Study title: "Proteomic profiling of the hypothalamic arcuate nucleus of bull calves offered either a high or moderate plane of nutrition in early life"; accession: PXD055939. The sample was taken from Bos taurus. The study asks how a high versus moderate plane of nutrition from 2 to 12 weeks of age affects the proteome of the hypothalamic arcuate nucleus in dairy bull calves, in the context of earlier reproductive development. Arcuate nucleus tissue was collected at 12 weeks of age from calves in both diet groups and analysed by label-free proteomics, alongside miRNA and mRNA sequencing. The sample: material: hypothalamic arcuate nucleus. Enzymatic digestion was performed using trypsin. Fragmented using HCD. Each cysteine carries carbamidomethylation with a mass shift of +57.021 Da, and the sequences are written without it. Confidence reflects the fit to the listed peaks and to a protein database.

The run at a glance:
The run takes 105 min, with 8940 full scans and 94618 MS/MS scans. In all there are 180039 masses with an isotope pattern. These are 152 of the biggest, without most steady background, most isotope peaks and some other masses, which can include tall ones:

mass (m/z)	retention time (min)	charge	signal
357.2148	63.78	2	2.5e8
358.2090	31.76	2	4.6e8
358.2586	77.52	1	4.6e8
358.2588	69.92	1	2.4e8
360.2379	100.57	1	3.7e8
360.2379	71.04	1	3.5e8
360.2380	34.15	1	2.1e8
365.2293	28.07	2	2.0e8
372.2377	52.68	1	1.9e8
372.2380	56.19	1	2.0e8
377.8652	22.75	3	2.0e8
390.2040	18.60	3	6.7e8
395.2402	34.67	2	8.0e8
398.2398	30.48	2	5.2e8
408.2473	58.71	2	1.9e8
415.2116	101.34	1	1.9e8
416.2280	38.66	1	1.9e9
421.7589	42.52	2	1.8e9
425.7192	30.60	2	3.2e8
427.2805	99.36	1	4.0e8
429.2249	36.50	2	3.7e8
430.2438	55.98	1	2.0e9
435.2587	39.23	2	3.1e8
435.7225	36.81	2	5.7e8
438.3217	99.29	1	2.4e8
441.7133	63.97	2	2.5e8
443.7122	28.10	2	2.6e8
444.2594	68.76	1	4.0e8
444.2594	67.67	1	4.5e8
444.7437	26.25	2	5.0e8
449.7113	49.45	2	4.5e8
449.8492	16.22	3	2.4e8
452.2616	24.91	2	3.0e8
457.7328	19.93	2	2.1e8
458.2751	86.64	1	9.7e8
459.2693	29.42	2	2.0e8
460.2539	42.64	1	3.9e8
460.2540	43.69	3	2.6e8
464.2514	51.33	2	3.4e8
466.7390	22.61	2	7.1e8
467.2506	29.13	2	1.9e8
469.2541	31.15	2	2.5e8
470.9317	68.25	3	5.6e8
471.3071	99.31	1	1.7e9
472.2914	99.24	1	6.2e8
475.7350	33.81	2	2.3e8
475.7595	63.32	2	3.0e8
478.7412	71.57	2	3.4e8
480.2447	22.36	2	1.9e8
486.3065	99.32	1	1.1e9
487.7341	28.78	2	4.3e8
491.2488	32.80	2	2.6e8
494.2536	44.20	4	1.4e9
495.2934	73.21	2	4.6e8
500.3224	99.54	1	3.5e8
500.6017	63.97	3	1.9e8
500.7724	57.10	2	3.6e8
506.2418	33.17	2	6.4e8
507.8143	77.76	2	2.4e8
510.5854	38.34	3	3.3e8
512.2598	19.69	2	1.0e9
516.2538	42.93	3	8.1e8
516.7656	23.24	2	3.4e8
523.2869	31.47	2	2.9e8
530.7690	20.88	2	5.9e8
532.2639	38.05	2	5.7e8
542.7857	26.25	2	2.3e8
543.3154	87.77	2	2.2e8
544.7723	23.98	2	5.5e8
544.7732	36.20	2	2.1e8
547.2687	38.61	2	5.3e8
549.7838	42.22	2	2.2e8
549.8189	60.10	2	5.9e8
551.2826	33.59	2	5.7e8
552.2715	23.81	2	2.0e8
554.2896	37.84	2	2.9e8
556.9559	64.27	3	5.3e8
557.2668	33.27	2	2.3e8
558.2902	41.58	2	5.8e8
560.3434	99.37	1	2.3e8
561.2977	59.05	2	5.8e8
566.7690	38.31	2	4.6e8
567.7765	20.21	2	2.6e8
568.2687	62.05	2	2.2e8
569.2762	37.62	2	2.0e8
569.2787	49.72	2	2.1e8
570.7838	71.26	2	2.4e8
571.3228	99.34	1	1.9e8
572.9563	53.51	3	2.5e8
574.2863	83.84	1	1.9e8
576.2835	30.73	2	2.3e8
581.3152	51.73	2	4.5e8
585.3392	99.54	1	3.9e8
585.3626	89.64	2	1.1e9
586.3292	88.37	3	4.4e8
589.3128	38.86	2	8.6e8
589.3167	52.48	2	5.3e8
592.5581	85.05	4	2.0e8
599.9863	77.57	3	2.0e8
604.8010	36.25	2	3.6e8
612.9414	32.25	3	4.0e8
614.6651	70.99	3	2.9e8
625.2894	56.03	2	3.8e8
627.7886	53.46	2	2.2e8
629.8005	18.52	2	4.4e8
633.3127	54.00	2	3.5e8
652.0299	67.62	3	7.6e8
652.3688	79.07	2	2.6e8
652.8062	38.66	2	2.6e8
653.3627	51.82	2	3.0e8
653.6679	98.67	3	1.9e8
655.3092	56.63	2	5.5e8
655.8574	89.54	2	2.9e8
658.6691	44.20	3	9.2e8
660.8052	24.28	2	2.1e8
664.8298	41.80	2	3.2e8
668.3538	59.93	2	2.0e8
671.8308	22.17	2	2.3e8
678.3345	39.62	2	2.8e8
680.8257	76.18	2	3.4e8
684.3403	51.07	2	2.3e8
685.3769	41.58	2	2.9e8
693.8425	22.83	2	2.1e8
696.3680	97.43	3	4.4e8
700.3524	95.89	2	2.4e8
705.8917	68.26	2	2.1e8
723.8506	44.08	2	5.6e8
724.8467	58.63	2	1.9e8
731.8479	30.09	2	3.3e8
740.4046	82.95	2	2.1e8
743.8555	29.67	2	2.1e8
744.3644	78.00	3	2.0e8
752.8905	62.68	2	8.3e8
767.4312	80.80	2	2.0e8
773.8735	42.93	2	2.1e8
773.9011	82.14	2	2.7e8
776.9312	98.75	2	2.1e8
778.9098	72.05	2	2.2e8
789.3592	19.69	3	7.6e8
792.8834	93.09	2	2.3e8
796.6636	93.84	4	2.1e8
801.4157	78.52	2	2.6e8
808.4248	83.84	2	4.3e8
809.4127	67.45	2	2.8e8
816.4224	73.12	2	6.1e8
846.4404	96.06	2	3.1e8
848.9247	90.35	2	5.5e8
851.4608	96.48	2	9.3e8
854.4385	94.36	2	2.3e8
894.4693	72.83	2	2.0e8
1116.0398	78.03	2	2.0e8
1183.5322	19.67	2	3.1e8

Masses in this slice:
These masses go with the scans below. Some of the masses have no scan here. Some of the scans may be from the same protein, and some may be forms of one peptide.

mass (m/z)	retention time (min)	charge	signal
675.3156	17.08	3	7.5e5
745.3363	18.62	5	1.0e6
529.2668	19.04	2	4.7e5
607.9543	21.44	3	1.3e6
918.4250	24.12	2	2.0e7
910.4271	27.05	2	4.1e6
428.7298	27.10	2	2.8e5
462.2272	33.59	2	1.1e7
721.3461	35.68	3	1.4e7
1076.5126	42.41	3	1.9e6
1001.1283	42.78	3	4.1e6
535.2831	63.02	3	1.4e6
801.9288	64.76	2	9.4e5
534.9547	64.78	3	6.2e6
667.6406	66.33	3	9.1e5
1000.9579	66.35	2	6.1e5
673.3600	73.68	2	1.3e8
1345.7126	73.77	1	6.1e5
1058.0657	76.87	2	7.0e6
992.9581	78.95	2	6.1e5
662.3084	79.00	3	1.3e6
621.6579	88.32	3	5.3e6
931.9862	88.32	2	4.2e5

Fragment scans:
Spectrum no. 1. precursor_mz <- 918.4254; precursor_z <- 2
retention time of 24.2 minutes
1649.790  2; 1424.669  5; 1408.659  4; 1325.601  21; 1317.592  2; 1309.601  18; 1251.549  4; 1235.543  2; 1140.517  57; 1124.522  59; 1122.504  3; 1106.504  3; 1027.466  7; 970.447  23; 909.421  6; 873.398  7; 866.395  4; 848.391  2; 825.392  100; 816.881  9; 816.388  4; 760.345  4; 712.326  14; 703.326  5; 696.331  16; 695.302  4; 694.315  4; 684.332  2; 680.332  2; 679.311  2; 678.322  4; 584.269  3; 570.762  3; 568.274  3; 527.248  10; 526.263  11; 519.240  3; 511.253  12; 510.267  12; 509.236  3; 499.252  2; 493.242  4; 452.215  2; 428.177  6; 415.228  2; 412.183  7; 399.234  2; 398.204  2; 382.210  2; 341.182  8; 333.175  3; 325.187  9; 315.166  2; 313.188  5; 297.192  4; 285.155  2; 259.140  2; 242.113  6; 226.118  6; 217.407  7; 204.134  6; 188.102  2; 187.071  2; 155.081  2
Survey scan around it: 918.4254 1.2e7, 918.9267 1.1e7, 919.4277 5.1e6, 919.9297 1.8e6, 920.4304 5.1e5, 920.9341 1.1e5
Ion assignments:
155.081,internal-PG
187.071,b2
204.134,y2
226.118,internal-PGA
242.113,internal-QP[Oxidation]
285.155,internal-VGQ
315.166,y3-H2O
325.187,internal-PGAV
333.175,y3
382.210,internal-PGAVG
398.204,internal-VGQP[Oxidation]
412.183,b5
452.215,internal-PP[Oxidation]GPS
493.242,b6-H2O
509.236,internal-PP[Oxidation]GPSG
510.267,internal-PGAVGQ
511.253,b6
519.240,y5
568.274,b7
570.762,y12 2+
678.322,b8-H2O
679.311,b8-NH3
696.331,b8
703.326,y7
760.345,y8
816.388,y18-H2O 2+
816.881,y18-NH3 2+
825.392,y18 2+
848.391,b10-H2O
866.395,b10
873.398,y9
909.421,parent-H2O 2+
970.447,y10
1027.466,y11
1122.504,y12-H2O
1140.517,y12
1251.549,y13-NH3
1317.592,b15
1325.601,y14
1424.669,y15
1649.790,y18
Candidate: GEPGAVGQP[Oxidation]GPP[Oxidation]GPSGEEGK (75%)

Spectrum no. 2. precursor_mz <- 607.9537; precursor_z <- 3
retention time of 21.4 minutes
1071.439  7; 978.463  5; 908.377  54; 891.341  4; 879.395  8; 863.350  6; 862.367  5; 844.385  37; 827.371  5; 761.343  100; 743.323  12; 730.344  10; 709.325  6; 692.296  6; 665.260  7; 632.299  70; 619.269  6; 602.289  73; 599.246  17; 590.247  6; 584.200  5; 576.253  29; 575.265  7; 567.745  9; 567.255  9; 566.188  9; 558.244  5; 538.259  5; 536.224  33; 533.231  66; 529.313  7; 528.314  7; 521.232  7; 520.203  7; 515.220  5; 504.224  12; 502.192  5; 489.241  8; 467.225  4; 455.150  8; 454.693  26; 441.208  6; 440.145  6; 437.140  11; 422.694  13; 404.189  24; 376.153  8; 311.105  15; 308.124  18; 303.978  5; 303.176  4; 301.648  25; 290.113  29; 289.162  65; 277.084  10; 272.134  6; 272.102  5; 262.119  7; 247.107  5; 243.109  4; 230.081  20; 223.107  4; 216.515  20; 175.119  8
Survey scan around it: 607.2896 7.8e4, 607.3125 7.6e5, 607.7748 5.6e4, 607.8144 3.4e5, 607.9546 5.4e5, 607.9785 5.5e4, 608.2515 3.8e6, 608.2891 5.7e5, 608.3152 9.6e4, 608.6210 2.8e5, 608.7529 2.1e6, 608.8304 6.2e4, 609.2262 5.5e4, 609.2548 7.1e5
Ion assignments:
175.119,y1
243.109,internal-NGA
301.648,y6 2+
303.176,y3
422.694,y9 2+
441.208,internal-P[Oxidation]GNVG
489.241,y5
521.232,b6-NH3
538.259,b6
602.289,y6
692.296,b8-NH3
709.325,b8
730.344,y8
827.371,y9-NH3
844.385,y9
862.367,b10-NH3
879.395,b10
978.463,b11
Candidate: GPP[Oxidation]GNVGNP[Oxidation]GVNGAP[Oxidation]GEAGR (35%)

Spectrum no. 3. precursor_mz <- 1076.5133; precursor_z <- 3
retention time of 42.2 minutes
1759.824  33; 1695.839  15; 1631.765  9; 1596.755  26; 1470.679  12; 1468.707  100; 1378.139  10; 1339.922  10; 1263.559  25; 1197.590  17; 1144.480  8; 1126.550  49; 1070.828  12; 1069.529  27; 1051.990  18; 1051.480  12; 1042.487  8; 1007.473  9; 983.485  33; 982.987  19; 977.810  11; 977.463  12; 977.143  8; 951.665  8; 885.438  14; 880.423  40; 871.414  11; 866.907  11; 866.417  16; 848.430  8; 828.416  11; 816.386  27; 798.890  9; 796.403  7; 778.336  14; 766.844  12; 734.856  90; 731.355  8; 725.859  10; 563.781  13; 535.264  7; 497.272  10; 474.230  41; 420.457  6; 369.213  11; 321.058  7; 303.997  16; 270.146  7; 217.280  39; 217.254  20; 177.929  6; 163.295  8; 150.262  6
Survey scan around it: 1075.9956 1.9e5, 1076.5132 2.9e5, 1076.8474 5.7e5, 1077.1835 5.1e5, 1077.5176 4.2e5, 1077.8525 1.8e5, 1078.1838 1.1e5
Ion assignments:
270.146,internal-P[Oxidation]GV
369.213,internal-P[Oxidation]GVV
474.230,y4
497.272,internal-P[Oxidation]GVVGA
535.264,y11 2+
563.781,y12 2+
725.859,y16-H2O 2+
731.355,y7
734.856,y16 2+
766.844,b17 2+
778.336,b9
798.890,y18 2+
816.386,b18 2+
828.416,y8
848.430,y19 2+
871.414,b20-H2O 2+
880.423,b20 2+
885.438,y9
982.987,y22 2+
983.485,y22 2+ iso1
1007.473,b23-NH3 2+
1042.487,b24-H2O 2+
1051.480,b24 2+
1051.990,b24 2+ iso1
1069.529,y11
1070.828,parent-NH3 3+
1126.550,y12
1197.590,y13
1263.559,b14
1468.707,y16
1596.755,y18
1631.765,b18
1695.839,y19
1759.824,b20
Candidate: GPSGPP[Oxidation]GPDGNKGEP[Oxidation]GVVGAP[Oxidation]GTAGPSGPSGLP[Oxidation]GER (35%)

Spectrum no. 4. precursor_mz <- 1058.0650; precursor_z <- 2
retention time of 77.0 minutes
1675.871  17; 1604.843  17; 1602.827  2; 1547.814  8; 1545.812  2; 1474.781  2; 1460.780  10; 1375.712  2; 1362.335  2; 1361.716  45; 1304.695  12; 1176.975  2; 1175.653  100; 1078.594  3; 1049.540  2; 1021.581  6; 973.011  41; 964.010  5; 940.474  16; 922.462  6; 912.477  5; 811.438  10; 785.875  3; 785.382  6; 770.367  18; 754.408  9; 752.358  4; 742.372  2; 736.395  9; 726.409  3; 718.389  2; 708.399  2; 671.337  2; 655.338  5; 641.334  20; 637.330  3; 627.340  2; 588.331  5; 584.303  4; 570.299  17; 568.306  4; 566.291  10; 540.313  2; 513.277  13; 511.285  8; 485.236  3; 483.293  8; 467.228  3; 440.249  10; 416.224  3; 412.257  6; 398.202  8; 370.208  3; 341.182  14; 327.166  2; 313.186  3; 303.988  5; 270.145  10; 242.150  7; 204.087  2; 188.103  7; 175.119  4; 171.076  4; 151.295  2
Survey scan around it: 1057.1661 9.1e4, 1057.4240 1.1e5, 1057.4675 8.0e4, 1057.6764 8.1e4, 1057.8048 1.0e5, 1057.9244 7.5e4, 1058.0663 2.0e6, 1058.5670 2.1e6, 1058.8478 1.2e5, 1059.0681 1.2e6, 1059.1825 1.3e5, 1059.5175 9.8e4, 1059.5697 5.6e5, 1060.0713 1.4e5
Ion assignments:
171.076,internal-P[Oxidation]G
175.119,y1
242.150,internal-GIA
270.145,internal-P[Oxidation]GV
313.186,a4
341.182,b4
398.202,internal-P[Oxidation]GVAG
412.257,a5
416.224,y4
440.249,b5
483.293,a6
485.236,internal-P[Oxidation]GVAGS
511.285,b6
513.277,y5
540.313,a7
568.306,b7
570.299,y6
588.331,y13 2+
637.330,b8-H2O
641.334,y7
655.338,b8
726.409,a9
736.395,b9-H2O
754.408,b9
811.438,b10
912.477,a11
922.462,b11-H2O
940.474,b11
964.010,y22-H2O 2+
973.011,y22 2+
1021.581,y11
1049.540,parent-NH3 2+
1078.594,y12
1175.653,y13
1304.695,b15
1361.716,b16
1460.780,y16
1474.781,b17
1545.812,b18
1547.814,y17
1602.827,b19
1604.843,y18
1675.871,y19
Candidate: GLP[Oxidation]GVAGSVGEPGPLGIAGPP[Oxidation]GAR (75%)

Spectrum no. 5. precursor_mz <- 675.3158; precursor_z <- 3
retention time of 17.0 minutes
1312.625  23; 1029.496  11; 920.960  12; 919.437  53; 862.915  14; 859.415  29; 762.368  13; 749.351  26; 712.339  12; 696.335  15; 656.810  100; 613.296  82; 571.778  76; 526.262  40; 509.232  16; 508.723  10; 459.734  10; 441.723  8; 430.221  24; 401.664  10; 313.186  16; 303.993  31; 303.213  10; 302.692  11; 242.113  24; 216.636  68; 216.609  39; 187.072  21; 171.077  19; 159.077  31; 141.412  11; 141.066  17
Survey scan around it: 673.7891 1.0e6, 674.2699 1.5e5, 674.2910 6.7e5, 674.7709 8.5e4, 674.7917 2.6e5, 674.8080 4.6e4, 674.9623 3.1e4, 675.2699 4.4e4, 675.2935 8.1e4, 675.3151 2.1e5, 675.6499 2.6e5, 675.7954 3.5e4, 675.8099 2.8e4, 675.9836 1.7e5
Ion assignments:
159.077,a2
171.077,internal-P[Oxidation]G
187.072,b2
242.113,internal-QP[Oxidation]
303.213,y2
430.221,y8 2+
509.232,b6-H2O
526.262,internal-P[Oxidation]GAVGQ
571.778,y11 2+
613.296,y19 3+
656.810,y13 2+
712.339,b8
749.351,y15 2+
762.368,y7
859.415,y8
862.915,y18 2+
919.437,y19 2+
1029.496,y10
1312.625,y13
Candidate: GEP[Oxidation]GAVGQP[Oxidation]GP[Oxidation]P[Oxidation]GPSGEEGKR (40%)

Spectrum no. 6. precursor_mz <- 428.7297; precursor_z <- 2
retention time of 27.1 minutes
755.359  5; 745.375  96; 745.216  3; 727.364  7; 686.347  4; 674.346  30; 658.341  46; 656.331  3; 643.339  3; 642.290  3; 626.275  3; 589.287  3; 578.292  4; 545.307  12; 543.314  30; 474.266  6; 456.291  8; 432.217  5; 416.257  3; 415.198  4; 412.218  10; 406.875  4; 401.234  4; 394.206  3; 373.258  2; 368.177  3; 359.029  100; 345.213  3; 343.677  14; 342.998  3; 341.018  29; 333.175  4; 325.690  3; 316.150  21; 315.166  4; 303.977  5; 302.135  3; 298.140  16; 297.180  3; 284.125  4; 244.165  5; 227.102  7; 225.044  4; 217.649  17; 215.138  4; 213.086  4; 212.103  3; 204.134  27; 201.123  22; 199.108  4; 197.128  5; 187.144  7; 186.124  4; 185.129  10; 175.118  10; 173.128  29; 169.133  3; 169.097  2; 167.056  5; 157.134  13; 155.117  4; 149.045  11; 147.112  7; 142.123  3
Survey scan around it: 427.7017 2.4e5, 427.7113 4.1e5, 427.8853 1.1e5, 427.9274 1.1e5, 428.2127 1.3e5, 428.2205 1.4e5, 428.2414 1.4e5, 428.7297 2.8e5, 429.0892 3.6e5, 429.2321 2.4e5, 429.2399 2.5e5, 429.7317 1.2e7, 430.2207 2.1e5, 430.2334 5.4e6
Ion assignments:
175.118,y1
343.677,y6 2+
474.266,y4
589.287,y5
686.347,y6
Candidate: VAPDLGER (65%)

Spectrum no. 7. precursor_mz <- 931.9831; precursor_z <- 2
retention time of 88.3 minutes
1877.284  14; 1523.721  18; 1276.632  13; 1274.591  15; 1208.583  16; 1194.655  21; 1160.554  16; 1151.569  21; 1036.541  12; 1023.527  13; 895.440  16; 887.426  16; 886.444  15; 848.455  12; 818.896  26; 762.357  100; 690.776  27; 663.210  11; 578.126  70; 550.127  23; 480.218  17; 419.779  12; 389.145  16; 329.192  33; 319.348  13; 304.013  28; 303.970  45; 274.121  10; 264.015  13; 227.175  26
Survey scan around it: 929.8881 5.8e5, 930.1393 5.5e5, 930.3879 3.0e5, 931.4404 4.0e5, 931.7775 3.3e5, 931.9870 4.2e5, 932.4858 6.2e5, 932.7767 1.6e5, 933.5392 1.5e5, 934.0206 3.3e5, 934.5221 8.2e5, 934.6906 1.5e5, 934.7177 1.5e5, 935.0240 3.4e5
Ion assignments:
227.175,b2
329.192,y3
762.357,y13 2+
818.896,y14 2+
1023.527,y9
1523.721,y13
Candidate: LLLPGWCHLTVEDGPR (90%)

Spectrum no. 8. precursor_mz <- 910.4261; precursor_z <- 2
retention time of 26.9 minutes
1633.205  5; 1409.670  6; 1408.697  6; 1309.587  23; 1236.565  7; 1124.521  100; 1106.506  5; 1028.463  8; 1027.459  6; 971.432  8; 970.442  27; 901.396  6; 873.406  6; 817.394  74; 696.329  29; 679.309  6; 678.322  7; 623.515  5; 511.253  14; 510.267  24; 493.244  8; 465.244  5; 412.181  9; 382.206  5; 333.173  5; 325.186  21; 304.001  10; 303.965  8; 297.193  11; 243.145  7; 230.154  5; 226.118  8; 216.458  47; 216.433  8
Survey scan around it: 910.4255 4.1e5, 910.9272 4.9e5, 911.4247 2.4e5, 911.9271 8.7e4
Ion assignments:
226.118,internal-QP
325.186,internal-PGAV
333.173,y3
382.206,internal-VGQP
412.181,b5
493.244,b6-H2O
510.267,internal-PGAVGQ
511.253,b6
678.322,b8-H2O
679.309,b8-NH3
696.329,b8
817.394,y18 2+
873.406,y9
970.442,y10
1027.459,y11
1106.506,y12-H2O
1124.521,y12
1309.587,y14
1408.697,y15
Candidate: GEPGAVGQPGPP[Oxidation]GPSGEEGK (35%)

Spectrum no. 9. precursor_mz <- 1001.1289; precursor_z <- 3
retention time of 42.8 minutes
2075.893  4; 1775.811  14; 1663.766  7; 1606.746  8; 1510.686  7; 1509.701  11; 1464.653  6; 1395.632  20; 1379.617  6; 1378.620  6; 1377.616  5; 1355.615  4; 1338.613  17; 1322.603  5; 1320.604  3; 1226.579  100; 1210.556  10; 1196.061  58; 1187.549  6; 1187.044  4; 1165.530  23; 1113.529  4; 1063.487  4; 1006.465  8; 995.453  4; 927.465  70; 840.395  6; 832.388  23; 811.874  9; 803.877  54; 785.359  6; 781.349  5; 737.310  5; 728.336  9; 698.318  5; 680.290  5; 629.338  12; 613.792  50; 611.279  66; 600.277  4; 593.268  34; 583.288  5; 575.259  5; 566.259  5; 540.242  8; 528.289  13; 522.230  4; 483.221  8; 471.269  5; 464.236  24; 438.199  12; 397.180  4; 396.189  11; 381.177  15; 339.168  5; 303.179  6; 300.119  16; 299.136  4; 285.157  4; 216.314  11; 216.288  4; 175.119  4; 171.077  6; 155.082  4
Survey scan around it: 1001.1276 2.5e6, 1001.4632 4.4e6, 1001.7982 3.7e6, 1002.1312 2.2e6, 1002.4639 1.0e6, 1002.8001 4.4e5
Ion assignments:
155.082,b2
171.077,internal-P[Oxidation]G
175.119,y1
299.136,internal-P[Oxidation]GQ
300.119,internal-GEP[Oxidation]
303.179,y3
339.168,internal-PP[Oxidation]GA
381.177,internal-PPGE
396.189,b5
464.236,y10 2+
471.269,y5
483.221,b6
522.230,b7-H2O
528.289,y6
540.242,b7
583.288,a8
593.268,b8-H2O
600.277,internal-P[Oxidation]GPQGF
611.279,b8
613.792,y13 2+
629.338,y7
698.318,y15-NH3 2+
781.349,b10
803.877,y17 2+
832.388,y18 2+
927.465,y10
995.453,parent-NH3 3+
1006.465,b12
1063.487,b13
1113.529,y12
1187.044,y25-H2O 2+
1187.549,y25-NH3 2+
1196.061,y25 2+
1210.556,b14
1226.579,y13
1320.604,b15-H2O
1338.613,b15
1355.615,y14
1377.616,b16-H2O
1378.620,b16-H2O iso1
1379.617,b16-H2O iso2
1395.632,b16
1509.701,y16
1606.746,y17
1663.766,y18
1775.811,b20
Candidate: GPP[Oxidation]GASGAP[Oxidation]GPQGFQGPPGEP[Oxidation]GEP[Oxidation]GQTGPAGAR (70%)

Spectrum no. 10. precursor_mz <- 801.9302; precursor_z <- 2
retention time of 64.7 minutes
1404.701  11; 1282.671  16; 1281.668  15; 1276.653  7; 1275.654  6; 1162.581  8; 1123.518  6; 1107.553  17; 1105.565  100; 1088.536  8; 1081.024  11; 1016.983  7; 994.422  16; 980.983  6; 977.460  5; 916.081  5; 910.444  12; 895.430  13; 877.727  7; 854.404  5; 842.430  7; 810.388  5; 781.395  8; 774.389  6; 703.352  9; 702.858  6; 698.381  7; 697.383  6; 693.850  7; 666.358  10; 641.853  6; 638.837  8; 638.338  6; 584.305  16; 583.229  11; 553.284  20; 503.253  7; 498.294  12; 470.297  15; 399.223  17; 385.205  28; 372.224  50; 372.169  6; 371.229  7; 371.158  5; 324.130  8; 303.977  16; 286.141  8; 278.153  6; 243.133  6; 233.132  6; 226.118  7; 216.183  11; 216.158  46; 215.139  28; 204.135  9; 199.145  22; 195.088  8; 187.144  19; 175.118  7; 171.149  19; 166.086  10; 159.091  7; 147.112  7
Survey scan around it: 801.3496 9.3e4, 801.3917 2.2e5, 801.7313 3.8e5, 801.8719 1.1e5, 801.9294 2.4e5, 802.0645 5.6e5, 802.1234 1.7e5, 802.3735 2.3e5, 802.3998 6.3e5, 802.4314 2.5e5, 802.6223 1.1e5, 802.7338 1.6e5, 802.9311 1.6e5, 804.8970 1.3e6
Ion assignments:
147.112,y1
171.149,a2
199.145,b2
286.141,internal-VEG
385.205,b4
399.223,internal-VEGL
470.297,a5
498.294,b5
553.284,y9 2+
638.338,y11 2+
638.837,y11 2+ iso1
666.358,y5
693.850,y12-H2O 2+
702.858,y12 2+
781.395,y6
895.430,y7
1088.536,y9-NH3
1105.565,y9
1275.654,y11
1276.653,y11 iso1
1404.701,y12
Candidate: VVEGLPINDFSREK (99%)

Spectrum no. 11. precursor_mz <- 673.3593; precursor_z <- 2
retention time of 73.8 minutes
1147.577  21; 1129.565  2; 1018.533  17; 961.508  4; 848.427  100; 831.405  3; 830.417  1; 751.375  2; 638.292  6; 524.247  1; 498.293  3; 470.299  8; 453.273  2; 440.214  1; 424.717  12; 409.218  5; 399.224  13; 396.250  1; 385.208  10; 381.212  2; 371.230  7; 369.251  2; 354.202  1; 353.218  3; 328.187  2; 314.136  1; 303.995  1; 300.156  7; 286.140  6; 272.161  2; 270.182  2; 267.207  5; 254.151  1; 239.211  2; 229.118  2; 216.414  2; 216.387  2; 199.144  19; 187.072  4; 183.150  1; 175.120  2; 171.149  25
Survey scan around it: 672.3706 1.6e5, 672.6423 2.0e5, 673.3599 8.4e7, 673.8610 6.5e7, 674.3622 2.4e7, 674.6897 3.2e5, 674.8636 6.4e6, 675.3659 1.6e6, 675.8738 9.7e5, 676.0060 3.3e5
Compared with scan 10, this peptide measures about 257.14 Da lighter. Shared peaks include that scan's b2, b4 and b5. Moved by the same mass, divided by the ion's charge: scan 10's y5 to 409.218 (y3 here), y6 to 524.247 (y4 here), y7 to 638.292 (y5 here), y9 to 848.427 (y7 here), y9 2+ to 424.717 (y7 2+ here).
Ion assignments:
171.149,a2
175.120,y1
187.072,internal-EG
199.144,b2
229.118,internal-VE
286.140,internal-VEG
300.156,internal-EGL
328.187,b3
385.208,b4
399.224,internal-VEGL
409.218,y3
424.717,y7 2+
440.214,internal-PIND
470.299,a5
498.293,b5
524.247,y4
638.292,y5
751.375,y6
830.417,y7-H2O
831.405,y7-NH3
848.427,y7
961.508,y8
1018.533,y9
1129.565,y10-H2O
1147.577,y10
Candidate: VVEGLPINDFSR (99%)

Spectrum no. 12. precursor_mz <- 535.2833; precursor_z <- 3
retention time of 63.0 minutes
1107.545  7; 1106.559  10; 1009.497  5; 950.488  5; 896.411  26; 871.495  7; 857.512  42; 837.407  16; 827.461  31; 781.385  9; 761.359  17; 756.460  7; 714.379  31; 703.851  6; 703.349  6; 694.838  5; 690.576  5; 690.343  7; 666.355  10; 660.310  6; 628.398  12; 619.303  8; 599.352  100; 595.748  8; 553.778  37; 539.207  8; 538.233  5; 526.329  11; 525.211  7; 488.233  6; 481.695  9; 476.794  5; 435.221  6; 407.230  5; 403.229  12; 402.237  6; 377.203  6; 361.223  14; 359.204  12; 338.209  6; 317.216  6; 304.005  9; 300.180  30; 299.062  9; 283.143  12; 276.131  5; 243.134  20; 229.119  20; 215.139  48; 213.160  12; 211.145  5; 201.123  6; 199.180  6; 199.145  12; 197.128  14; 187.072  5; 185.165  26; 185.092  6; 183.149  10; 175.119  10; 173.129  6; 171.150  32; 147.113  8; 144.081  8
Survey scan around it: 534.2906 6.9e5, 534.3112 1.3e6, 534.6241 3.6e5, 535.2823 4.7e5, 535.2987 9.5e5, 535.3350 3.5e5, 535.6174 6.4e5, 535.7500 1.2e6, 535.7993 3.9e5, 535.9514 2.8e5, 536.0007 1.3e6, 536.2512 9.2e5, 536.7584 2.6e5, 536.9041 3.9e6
Compared with scan 10, the neutral mass is about 0.98 Da heavier. The peaks in common include that scan's b2, y1, y5 and y6. Moved by the same mass, divided by the ion's charge: scan 10's y7 to 896.411, y9 to 1106.559, y9 2+ to 553.778, y12 2+ to 703.349.
Ion assignments:
147.113,y1
171.150,a2
199.145,b2
553.778,y9 2+
666.355,y5
694.838,y12-NH3 2+
703.349,y12 2+
703.851,y12 2+ iso1
781.385,y6
896.411,y7
1009.497,y8
1106.559,y9
Candidate: VVEGLPIN[Deamidated]DFSREK (99%)

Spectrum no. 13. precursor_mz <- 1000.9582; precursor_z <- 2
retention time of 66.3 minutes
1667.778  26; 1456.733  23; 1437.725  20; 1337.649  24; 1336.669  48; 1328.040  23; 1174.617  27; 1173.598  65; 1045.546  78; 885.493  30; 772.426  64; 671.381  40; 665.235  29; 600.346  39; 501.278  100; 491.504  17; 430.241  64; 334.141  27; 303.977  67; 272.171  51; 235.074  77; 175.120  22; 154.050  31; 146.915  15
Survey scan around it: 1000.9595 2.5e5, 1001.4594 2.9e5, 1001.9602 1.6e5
Ion assignments:
175.120,y1
235.074,b2
272.171,y2
334.141,b3
430.241,y4
501.278,y5
600.346,y6
665.235,b6
671.381,y7
772.426,y8
1045.546,y10
1173.598,y11
1336.669,y12
1437.725,y13
1667.778,y15
Candidate: SM[Oxidation]VDDTYQCLTAVAGTPR (99%)

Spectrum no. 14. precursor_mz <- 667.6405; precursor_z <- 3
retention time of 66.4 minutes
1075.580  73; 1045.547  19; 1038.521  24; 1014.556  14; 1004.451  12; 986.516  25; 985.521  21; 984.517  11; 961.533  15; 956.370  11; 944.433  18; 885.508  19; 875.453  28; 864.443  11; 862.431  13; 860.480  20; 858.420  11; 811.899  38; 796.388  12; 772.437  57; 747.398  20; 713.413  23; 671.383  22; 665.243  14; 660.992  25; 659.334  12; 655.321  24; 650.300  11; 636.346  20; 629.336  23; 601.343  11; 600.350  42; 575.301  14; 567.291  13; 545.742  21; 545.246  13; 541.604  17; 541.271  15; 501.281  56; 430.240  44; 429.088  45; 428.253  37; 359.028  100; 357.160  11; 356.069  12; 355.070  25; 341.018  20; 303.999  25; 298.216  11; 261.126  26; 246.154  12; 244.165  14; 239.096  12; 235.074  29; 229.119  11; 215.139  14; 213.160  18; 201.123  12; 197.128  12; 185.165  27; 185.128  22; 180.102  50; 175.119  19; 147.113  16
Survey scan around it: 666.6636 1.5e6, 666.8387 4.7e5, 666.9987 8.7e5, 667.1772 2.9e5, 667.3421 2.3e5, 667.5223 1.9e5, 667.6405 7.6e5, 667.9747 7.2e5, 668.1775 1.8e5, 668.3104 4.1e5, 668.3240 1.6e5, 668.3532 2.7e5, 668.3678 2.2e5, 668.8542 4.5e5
The same neutral mass as scan 13, in a different charge state and at about the same time. The peaks in common include scan 13's b6, y1, y4, y5, y6, y7, y8 and y10.
Ion assignments:
175.119,y1
235.074,b2
430.240,y4
501.281,y5
600.350,y6
665.243,b6
671.383,y7
772.437,y8
885.508,y9
956.370,b8
1045.547,y10
Candidate: SM[Oxidation]VDDTYQCLTAVAGTPR (99%)
Looks chimeric with: IM[Oxidation]NTFSVVPSPK [z=2] - y1 147.113, y2 244.165, b2 261.126, y4 428.253, y7 713.413, y9 961.533, y10 1075.580

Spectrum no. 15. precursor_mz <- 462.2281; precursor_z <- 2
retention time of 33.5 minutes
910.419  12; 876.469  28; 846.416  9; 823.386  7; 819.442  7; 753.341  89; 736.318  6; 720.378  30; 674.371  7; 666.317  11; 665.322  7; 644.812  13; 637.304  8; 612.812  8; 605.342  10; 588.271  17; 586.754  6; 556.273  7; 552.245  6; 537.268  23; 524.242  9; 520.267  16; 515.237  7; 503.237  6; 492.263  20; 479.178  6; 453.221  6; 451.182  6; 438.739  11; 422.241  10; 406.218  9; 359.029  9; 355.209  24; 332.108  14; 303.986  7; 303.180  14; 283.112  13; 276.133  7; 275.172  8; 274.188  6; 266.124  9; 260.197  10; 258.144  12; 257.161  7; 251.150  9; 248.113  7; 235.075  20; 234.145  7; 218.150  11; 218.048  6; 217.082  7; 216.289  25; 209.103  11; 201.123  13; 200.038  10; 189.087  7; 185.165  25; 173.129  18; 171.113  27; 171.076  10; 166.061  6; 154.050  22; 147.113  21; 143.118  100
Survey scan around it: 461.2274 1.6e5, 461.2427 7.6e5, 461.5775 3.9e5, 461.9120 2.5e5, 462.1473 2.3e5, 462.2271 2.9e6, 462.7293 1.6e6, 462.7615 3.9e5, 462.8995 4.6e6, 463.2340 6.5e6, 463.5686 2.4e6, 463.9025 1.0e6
Ion assignments:
143.118,a2
147.113,y1
171.113,b2
257.161,y2-H2O
258.144,b3
275.172,y2
332.108,internal-SED
422.241,y3
453.221,parent-H2O 2+
479.178,internal-SEDF
537.268,y4
666.317,y5
736.318,y6-NH3
753.341,y6
Candidate: GLSEDFQK (99%)

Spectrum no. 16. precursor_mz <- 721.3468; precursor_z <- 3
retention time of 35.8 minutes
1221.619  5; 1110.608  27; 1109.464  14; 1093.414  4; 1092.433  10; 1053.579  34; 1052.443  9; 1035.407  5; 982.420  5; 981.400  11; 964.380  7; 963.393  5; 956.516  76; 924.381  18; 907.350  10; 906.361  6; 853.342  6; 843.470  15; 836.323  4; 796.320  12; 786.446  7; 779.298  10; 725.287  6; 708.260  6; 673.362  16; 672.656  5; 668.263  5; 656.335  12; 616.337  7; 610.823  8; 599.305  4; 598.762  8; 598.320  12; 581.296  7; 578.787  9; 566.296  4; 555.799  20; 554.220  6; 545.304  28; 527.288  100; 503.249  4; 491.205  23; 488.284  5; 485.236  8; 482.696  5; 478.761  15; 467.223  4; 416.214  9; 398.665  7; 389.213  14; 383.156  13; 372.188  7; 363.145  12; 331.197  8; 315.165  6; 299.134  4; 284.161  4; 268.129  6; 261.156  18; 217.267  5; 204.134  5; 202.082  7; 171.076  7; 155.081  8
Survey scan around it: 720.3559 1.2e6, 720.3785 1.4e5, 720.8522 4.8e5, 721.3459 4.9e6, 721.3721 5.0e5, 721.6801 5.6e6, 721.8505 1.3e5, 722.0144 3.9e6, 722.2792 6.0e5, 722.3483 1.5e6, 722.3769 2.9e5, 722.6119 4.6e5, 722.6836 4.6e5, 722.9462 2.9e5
Ion assignments:
155.081,internal-GP
171.076,internal-P[Oxidation]G
204.134,y2
261.156,y3
268.129,internal-P[Oxidation]GP
284.161,internal-P[Oxidation]GL
299.134,b4
372.188,y4-NH3
383.156,internal-P[Oxidation]GPD
389.213,y4
478.761,y10 2+
488.284,y5
527.288,y11 2+
545.304,y6
554.220,internal-P[Oxidation]GPDGN
555.799,y12 2+
566.296,internal-PP[Oxidation]GLQG
656.335,y7-NH3
673.362,y7
779.298,b9-NH3
786.446,y8
796.320,b9
836.323,b10-NH3
843.470,y9
853.342,b10
906.361,b11-H2O
907.350,b11-NH3
924.381,b11
956.516,y10
1035.407,b12-NH3
1052.443,b12
1053.579,y11
1092.433,b13-NH3
1109.464,b13
1221.619,y13-NH3
Candidate: GAP[Oxidation]GPDGNNGAQGPP[Oxidation]GLQGVQGGK (70%)

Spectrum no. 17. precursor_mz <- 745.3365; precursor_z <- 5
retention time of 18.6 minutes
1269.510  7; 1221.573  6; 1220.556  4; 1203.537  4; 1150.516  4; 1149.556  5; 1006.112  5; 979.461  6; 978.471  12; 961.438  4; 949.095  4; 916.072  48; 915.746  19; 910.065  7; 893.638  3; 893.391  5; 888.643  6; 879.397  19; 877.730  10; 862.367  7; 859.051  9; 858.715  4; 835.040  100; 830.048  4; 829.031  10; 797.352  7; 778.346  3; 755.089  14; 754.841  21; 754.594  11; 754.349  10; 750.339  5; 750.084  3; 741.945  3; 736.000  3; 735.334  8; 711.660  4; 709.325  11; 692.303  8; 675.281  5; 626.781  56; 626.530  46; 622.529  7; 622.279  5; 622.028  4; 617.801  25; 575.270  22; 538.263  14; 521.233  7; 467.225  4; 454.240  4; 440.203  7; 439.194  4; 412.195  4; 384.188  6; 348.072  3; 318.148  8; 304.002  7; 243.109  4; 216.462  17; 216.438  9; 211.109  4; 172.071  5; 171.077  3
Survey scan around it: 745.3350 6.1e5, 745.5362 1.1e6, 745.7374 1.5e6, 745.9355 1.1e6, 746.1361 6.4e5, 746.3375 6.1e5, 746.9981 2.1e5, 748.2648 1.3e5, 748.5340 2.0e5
Ion assignments:
171.077,internal-P[Oxidation]G
172.071,internal-GN
211.109,internal-PP[Oxidation]
243.109,internal-NGA
384.188,internal-P[Oxidation]GNV
412.195,y12 3+
439.194,b5
454.240,y4
521.233,b6-NH3
538.263,b6
617.801,y12 2+
692.303,b8-NH3
709.325,b8
711.660,y21 3+
735.334,y22 3+
741.945,parent-NH3 5+
754.349,y7
778.346,y23 3+
797.352,y24 3+
835.040,y25 3+
858.715,y26 3+
859.051,y26 3+ iso1
862.367,b10-NH3
877.730,y27 3+
879.397,b10
915.746,y28 3+
916.072,y28 3+ iso1
961.438,b11-NH3
978.471,b11
1203.537,b14-NH3
1220.556,b14
Candidate: GPP[Oxidation]GNVGNP[Oxidation]GVNGAP[Oxidation]GEAGRDGNP[Oxidation]GNDGPP[Oxidation]GRDGQP[Oxidation]GHK (25%) / GP[Oxidation]PGNVGNP[Oxidation]GVNGAP[Oxidation]GEAGRDGNP[Oxidation]GNDGPP[Oxidation]GRDGQP[Oxidation]GHK (10%)
The doubt is over which residue is modified.

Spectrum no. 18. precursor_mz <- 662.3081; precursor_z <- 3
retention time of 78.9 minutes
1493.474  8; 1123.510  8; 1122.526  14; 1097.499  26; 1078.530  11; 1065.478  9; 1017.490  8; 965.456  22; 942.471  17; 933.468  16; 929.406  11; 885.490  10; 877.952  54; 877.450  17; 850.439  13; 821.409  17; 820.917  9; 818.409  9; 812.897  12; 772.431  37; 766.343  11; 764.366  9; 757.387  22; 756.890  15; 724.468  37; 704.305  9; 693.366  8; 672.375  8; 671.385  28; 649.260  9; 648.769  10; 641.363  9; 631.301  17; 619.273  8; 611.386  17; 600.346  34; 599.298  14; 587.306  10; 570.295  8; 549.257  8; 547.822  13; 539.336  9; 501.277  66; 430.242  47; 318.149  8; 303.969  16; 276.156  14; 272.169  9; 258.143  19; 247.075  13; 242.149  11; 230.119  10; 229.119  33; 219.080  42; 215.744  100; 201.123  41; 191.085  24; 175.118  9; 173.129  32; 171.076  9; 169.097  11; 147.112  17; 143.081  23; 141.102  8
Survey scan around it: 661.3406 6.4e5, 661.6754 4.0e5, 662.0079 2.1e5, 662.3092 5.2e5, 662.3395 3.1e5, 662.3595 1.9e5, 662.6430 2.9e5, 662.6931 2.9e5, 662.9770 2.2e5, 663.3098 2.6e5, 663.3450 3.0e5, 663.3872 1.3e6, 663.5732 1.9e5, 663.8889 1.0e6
Against scan 14, the neutral mass is about 16.00 Da lighter. Recurring here: scan 14's y1, y4, y5, y6, y7 and y8. Shifted by that mass: scan 14's b2 to 219.080, b6 to 649.260.
Ion assignments:
175.118,y1
191.085,a2
219.080,b2
242.149,internal-AVA
272.169,y2
318.149,b3
430.242,y4
501.277,y5
587.306,y11 2+
600.346,y6
649.260,b6
671.385,y7
772.431,y8
Candidate: SMVDDTYQCLTAVAGTPR (99%)

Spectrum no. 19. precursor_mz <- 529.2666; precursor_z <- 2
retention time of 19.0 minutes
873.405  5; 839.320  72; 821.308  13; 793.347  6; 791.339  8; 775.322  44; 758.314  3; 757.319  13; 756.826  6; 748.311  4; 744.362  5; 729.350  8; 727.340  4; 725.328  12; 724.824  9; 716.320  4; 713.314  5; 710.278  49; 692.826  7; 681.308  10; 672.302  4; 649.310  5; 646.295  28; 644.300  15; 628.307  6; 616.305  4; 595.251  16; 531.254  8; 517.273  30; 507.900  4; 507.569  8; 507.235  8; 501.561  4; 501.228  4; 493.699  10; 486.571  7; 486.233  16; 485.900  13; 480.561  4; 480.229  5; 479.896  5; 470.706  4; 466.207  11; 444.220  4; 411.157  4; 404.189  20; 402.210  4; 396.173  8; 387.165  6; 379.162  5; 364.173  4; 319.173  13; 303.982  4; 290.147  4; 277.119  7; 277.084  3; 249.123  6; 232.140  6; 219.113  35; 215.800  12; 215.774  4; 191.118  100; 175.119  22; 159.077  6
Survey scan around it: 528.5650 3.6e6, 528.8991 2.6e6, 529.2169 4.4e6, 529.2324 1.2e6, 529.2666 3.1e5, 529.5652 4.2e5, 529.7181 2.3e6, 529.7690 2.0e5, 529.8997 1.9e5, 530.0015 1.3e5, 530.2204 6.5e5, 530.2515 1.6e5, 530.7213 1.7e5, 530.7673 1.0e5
Ion assignments:
175.119,y1
364.173,y7-NH3 2+
681.308,b7-H2O
727.340,y7-NH3
744.362,y7
873.405,y8
Candidate: ALEEAQGSPR (90%)
Looks chimeric with: ASERAEM[Oxidation]M[Oxidation]ELNDR [z=3] - b2 159.077, y2 290.147, y3 404.189, b4 444.220, y4 517.273, b6 644.300, b7 791.339, y6 793.347

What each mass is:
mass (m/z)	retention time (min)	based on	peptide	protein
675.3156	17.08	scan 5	GEP[Oxidation]GAVGQP[Oxidation]GP[Oxidation]P[Oxidation]GPSGEEGKR (only a guess)	COL1A2, if the peptide is right
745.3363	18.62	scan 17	GPP[Oxidation]GNVGNP[Oxidation]GVNGAP[Oxidation]GEAGRDGNP[Oxidation]GNDGPP[Oxidation]GRDGQP[Oxidation]GHK (only a guess)	COL1A2, if the peptide is right
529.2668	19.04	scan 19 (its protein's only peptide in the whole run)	ALEEAQGSPR	ITPKB (rests on one peptide)
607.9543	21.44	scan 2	GPP[Oxidation]GNVGNP[Oxidation]GVNGAP[Oxidation]GEAGR (only a guess)	COL1A2, if the peptide is right
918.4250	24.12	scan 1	GEPGAVGQP[Oxidation]GPP[Oxidation]GPSGEEGK (uncertain)	COL1A2, if the peptide is right
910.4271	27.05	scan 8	GEPGAVGQPGPP[Oxidation]GPSGEEGK (only a guess)	COL1A2, if the peptide is right
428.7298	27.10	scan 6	VAPDLGER (uncertain)	KCTD1, if the peptide is right
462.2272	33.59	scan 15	GLSEDFQK	NCDN
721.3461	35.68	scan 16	GAP[Oxidation]GPDGNNGAQGPP[Oxidation]GLQGVQGGK (uncertain)	COL1A2, if the peptide is right
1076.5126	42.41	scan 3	GPSGPP[Oxidation]GPDGNKGEP[Oxidation]GVVGAP[Oxidation]GTAGPSGPSGLP[Oxidation]GER (only a guess)	COL1A2, if the peptide is right
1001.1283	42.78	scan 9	GPP[Oxidation]GASGAP[Oxidation]GPQGFQGPPGEP[Oxidation]GEP[Oxidation]GQTGPAGAR (uncertain)	COL1A2, if the peptide is right
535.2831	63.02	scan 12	VVEGLPIN[Deamidated]DFSREK	MDH1
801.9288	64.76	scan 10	VVEGLPINDFSREK	MDH1
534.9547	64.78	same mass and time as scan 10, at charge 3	VVEGLPINDFSREK	MDH1
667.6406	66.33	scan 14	SM[Oxidation]VDDTYQCLTAVAGTPR	NCDN
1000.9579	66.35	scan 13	SM[Oxidation]VDDTYQCLTAVAGTPR	NCDN
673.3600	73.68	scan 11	VVEGLPINDFSR	MDH1
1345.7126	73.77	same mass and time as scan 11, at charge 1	VVEGLPINDFSR	MDH1
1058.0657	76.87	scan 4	GLP[Oxidation]GVAGSVGEPGPLGIAGPP[Oxidation]GAR (uncertain)	COL1A2, if the peptide is right
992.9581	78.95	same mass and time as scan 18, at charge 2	SMVDDTYQCLTAVAGTPR	NCDN
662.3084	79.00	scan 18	SMVDDTYQCLTAVAGTPR	NCDN
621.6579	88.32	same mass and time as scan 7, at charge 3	LLLPGWCHLTVEDGPR	NCDN
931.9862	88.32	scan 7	LLLPGWCHLTVEDGPR	NCDN

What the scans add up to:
- Scans 7, 13, 14, 15 and 18: 3 peptides of Neurochondrin (NCDN, Q2KJ97). These scans cover residues 150-167, 224-231 and 463-478 of its 729 residues.
- Scans 10, 11 and 12: 2 peptides of Malate dehydrogenase, cytoplasmic (MDH1, Q3T145). These scans cover residues 299-312 of its 334 residues.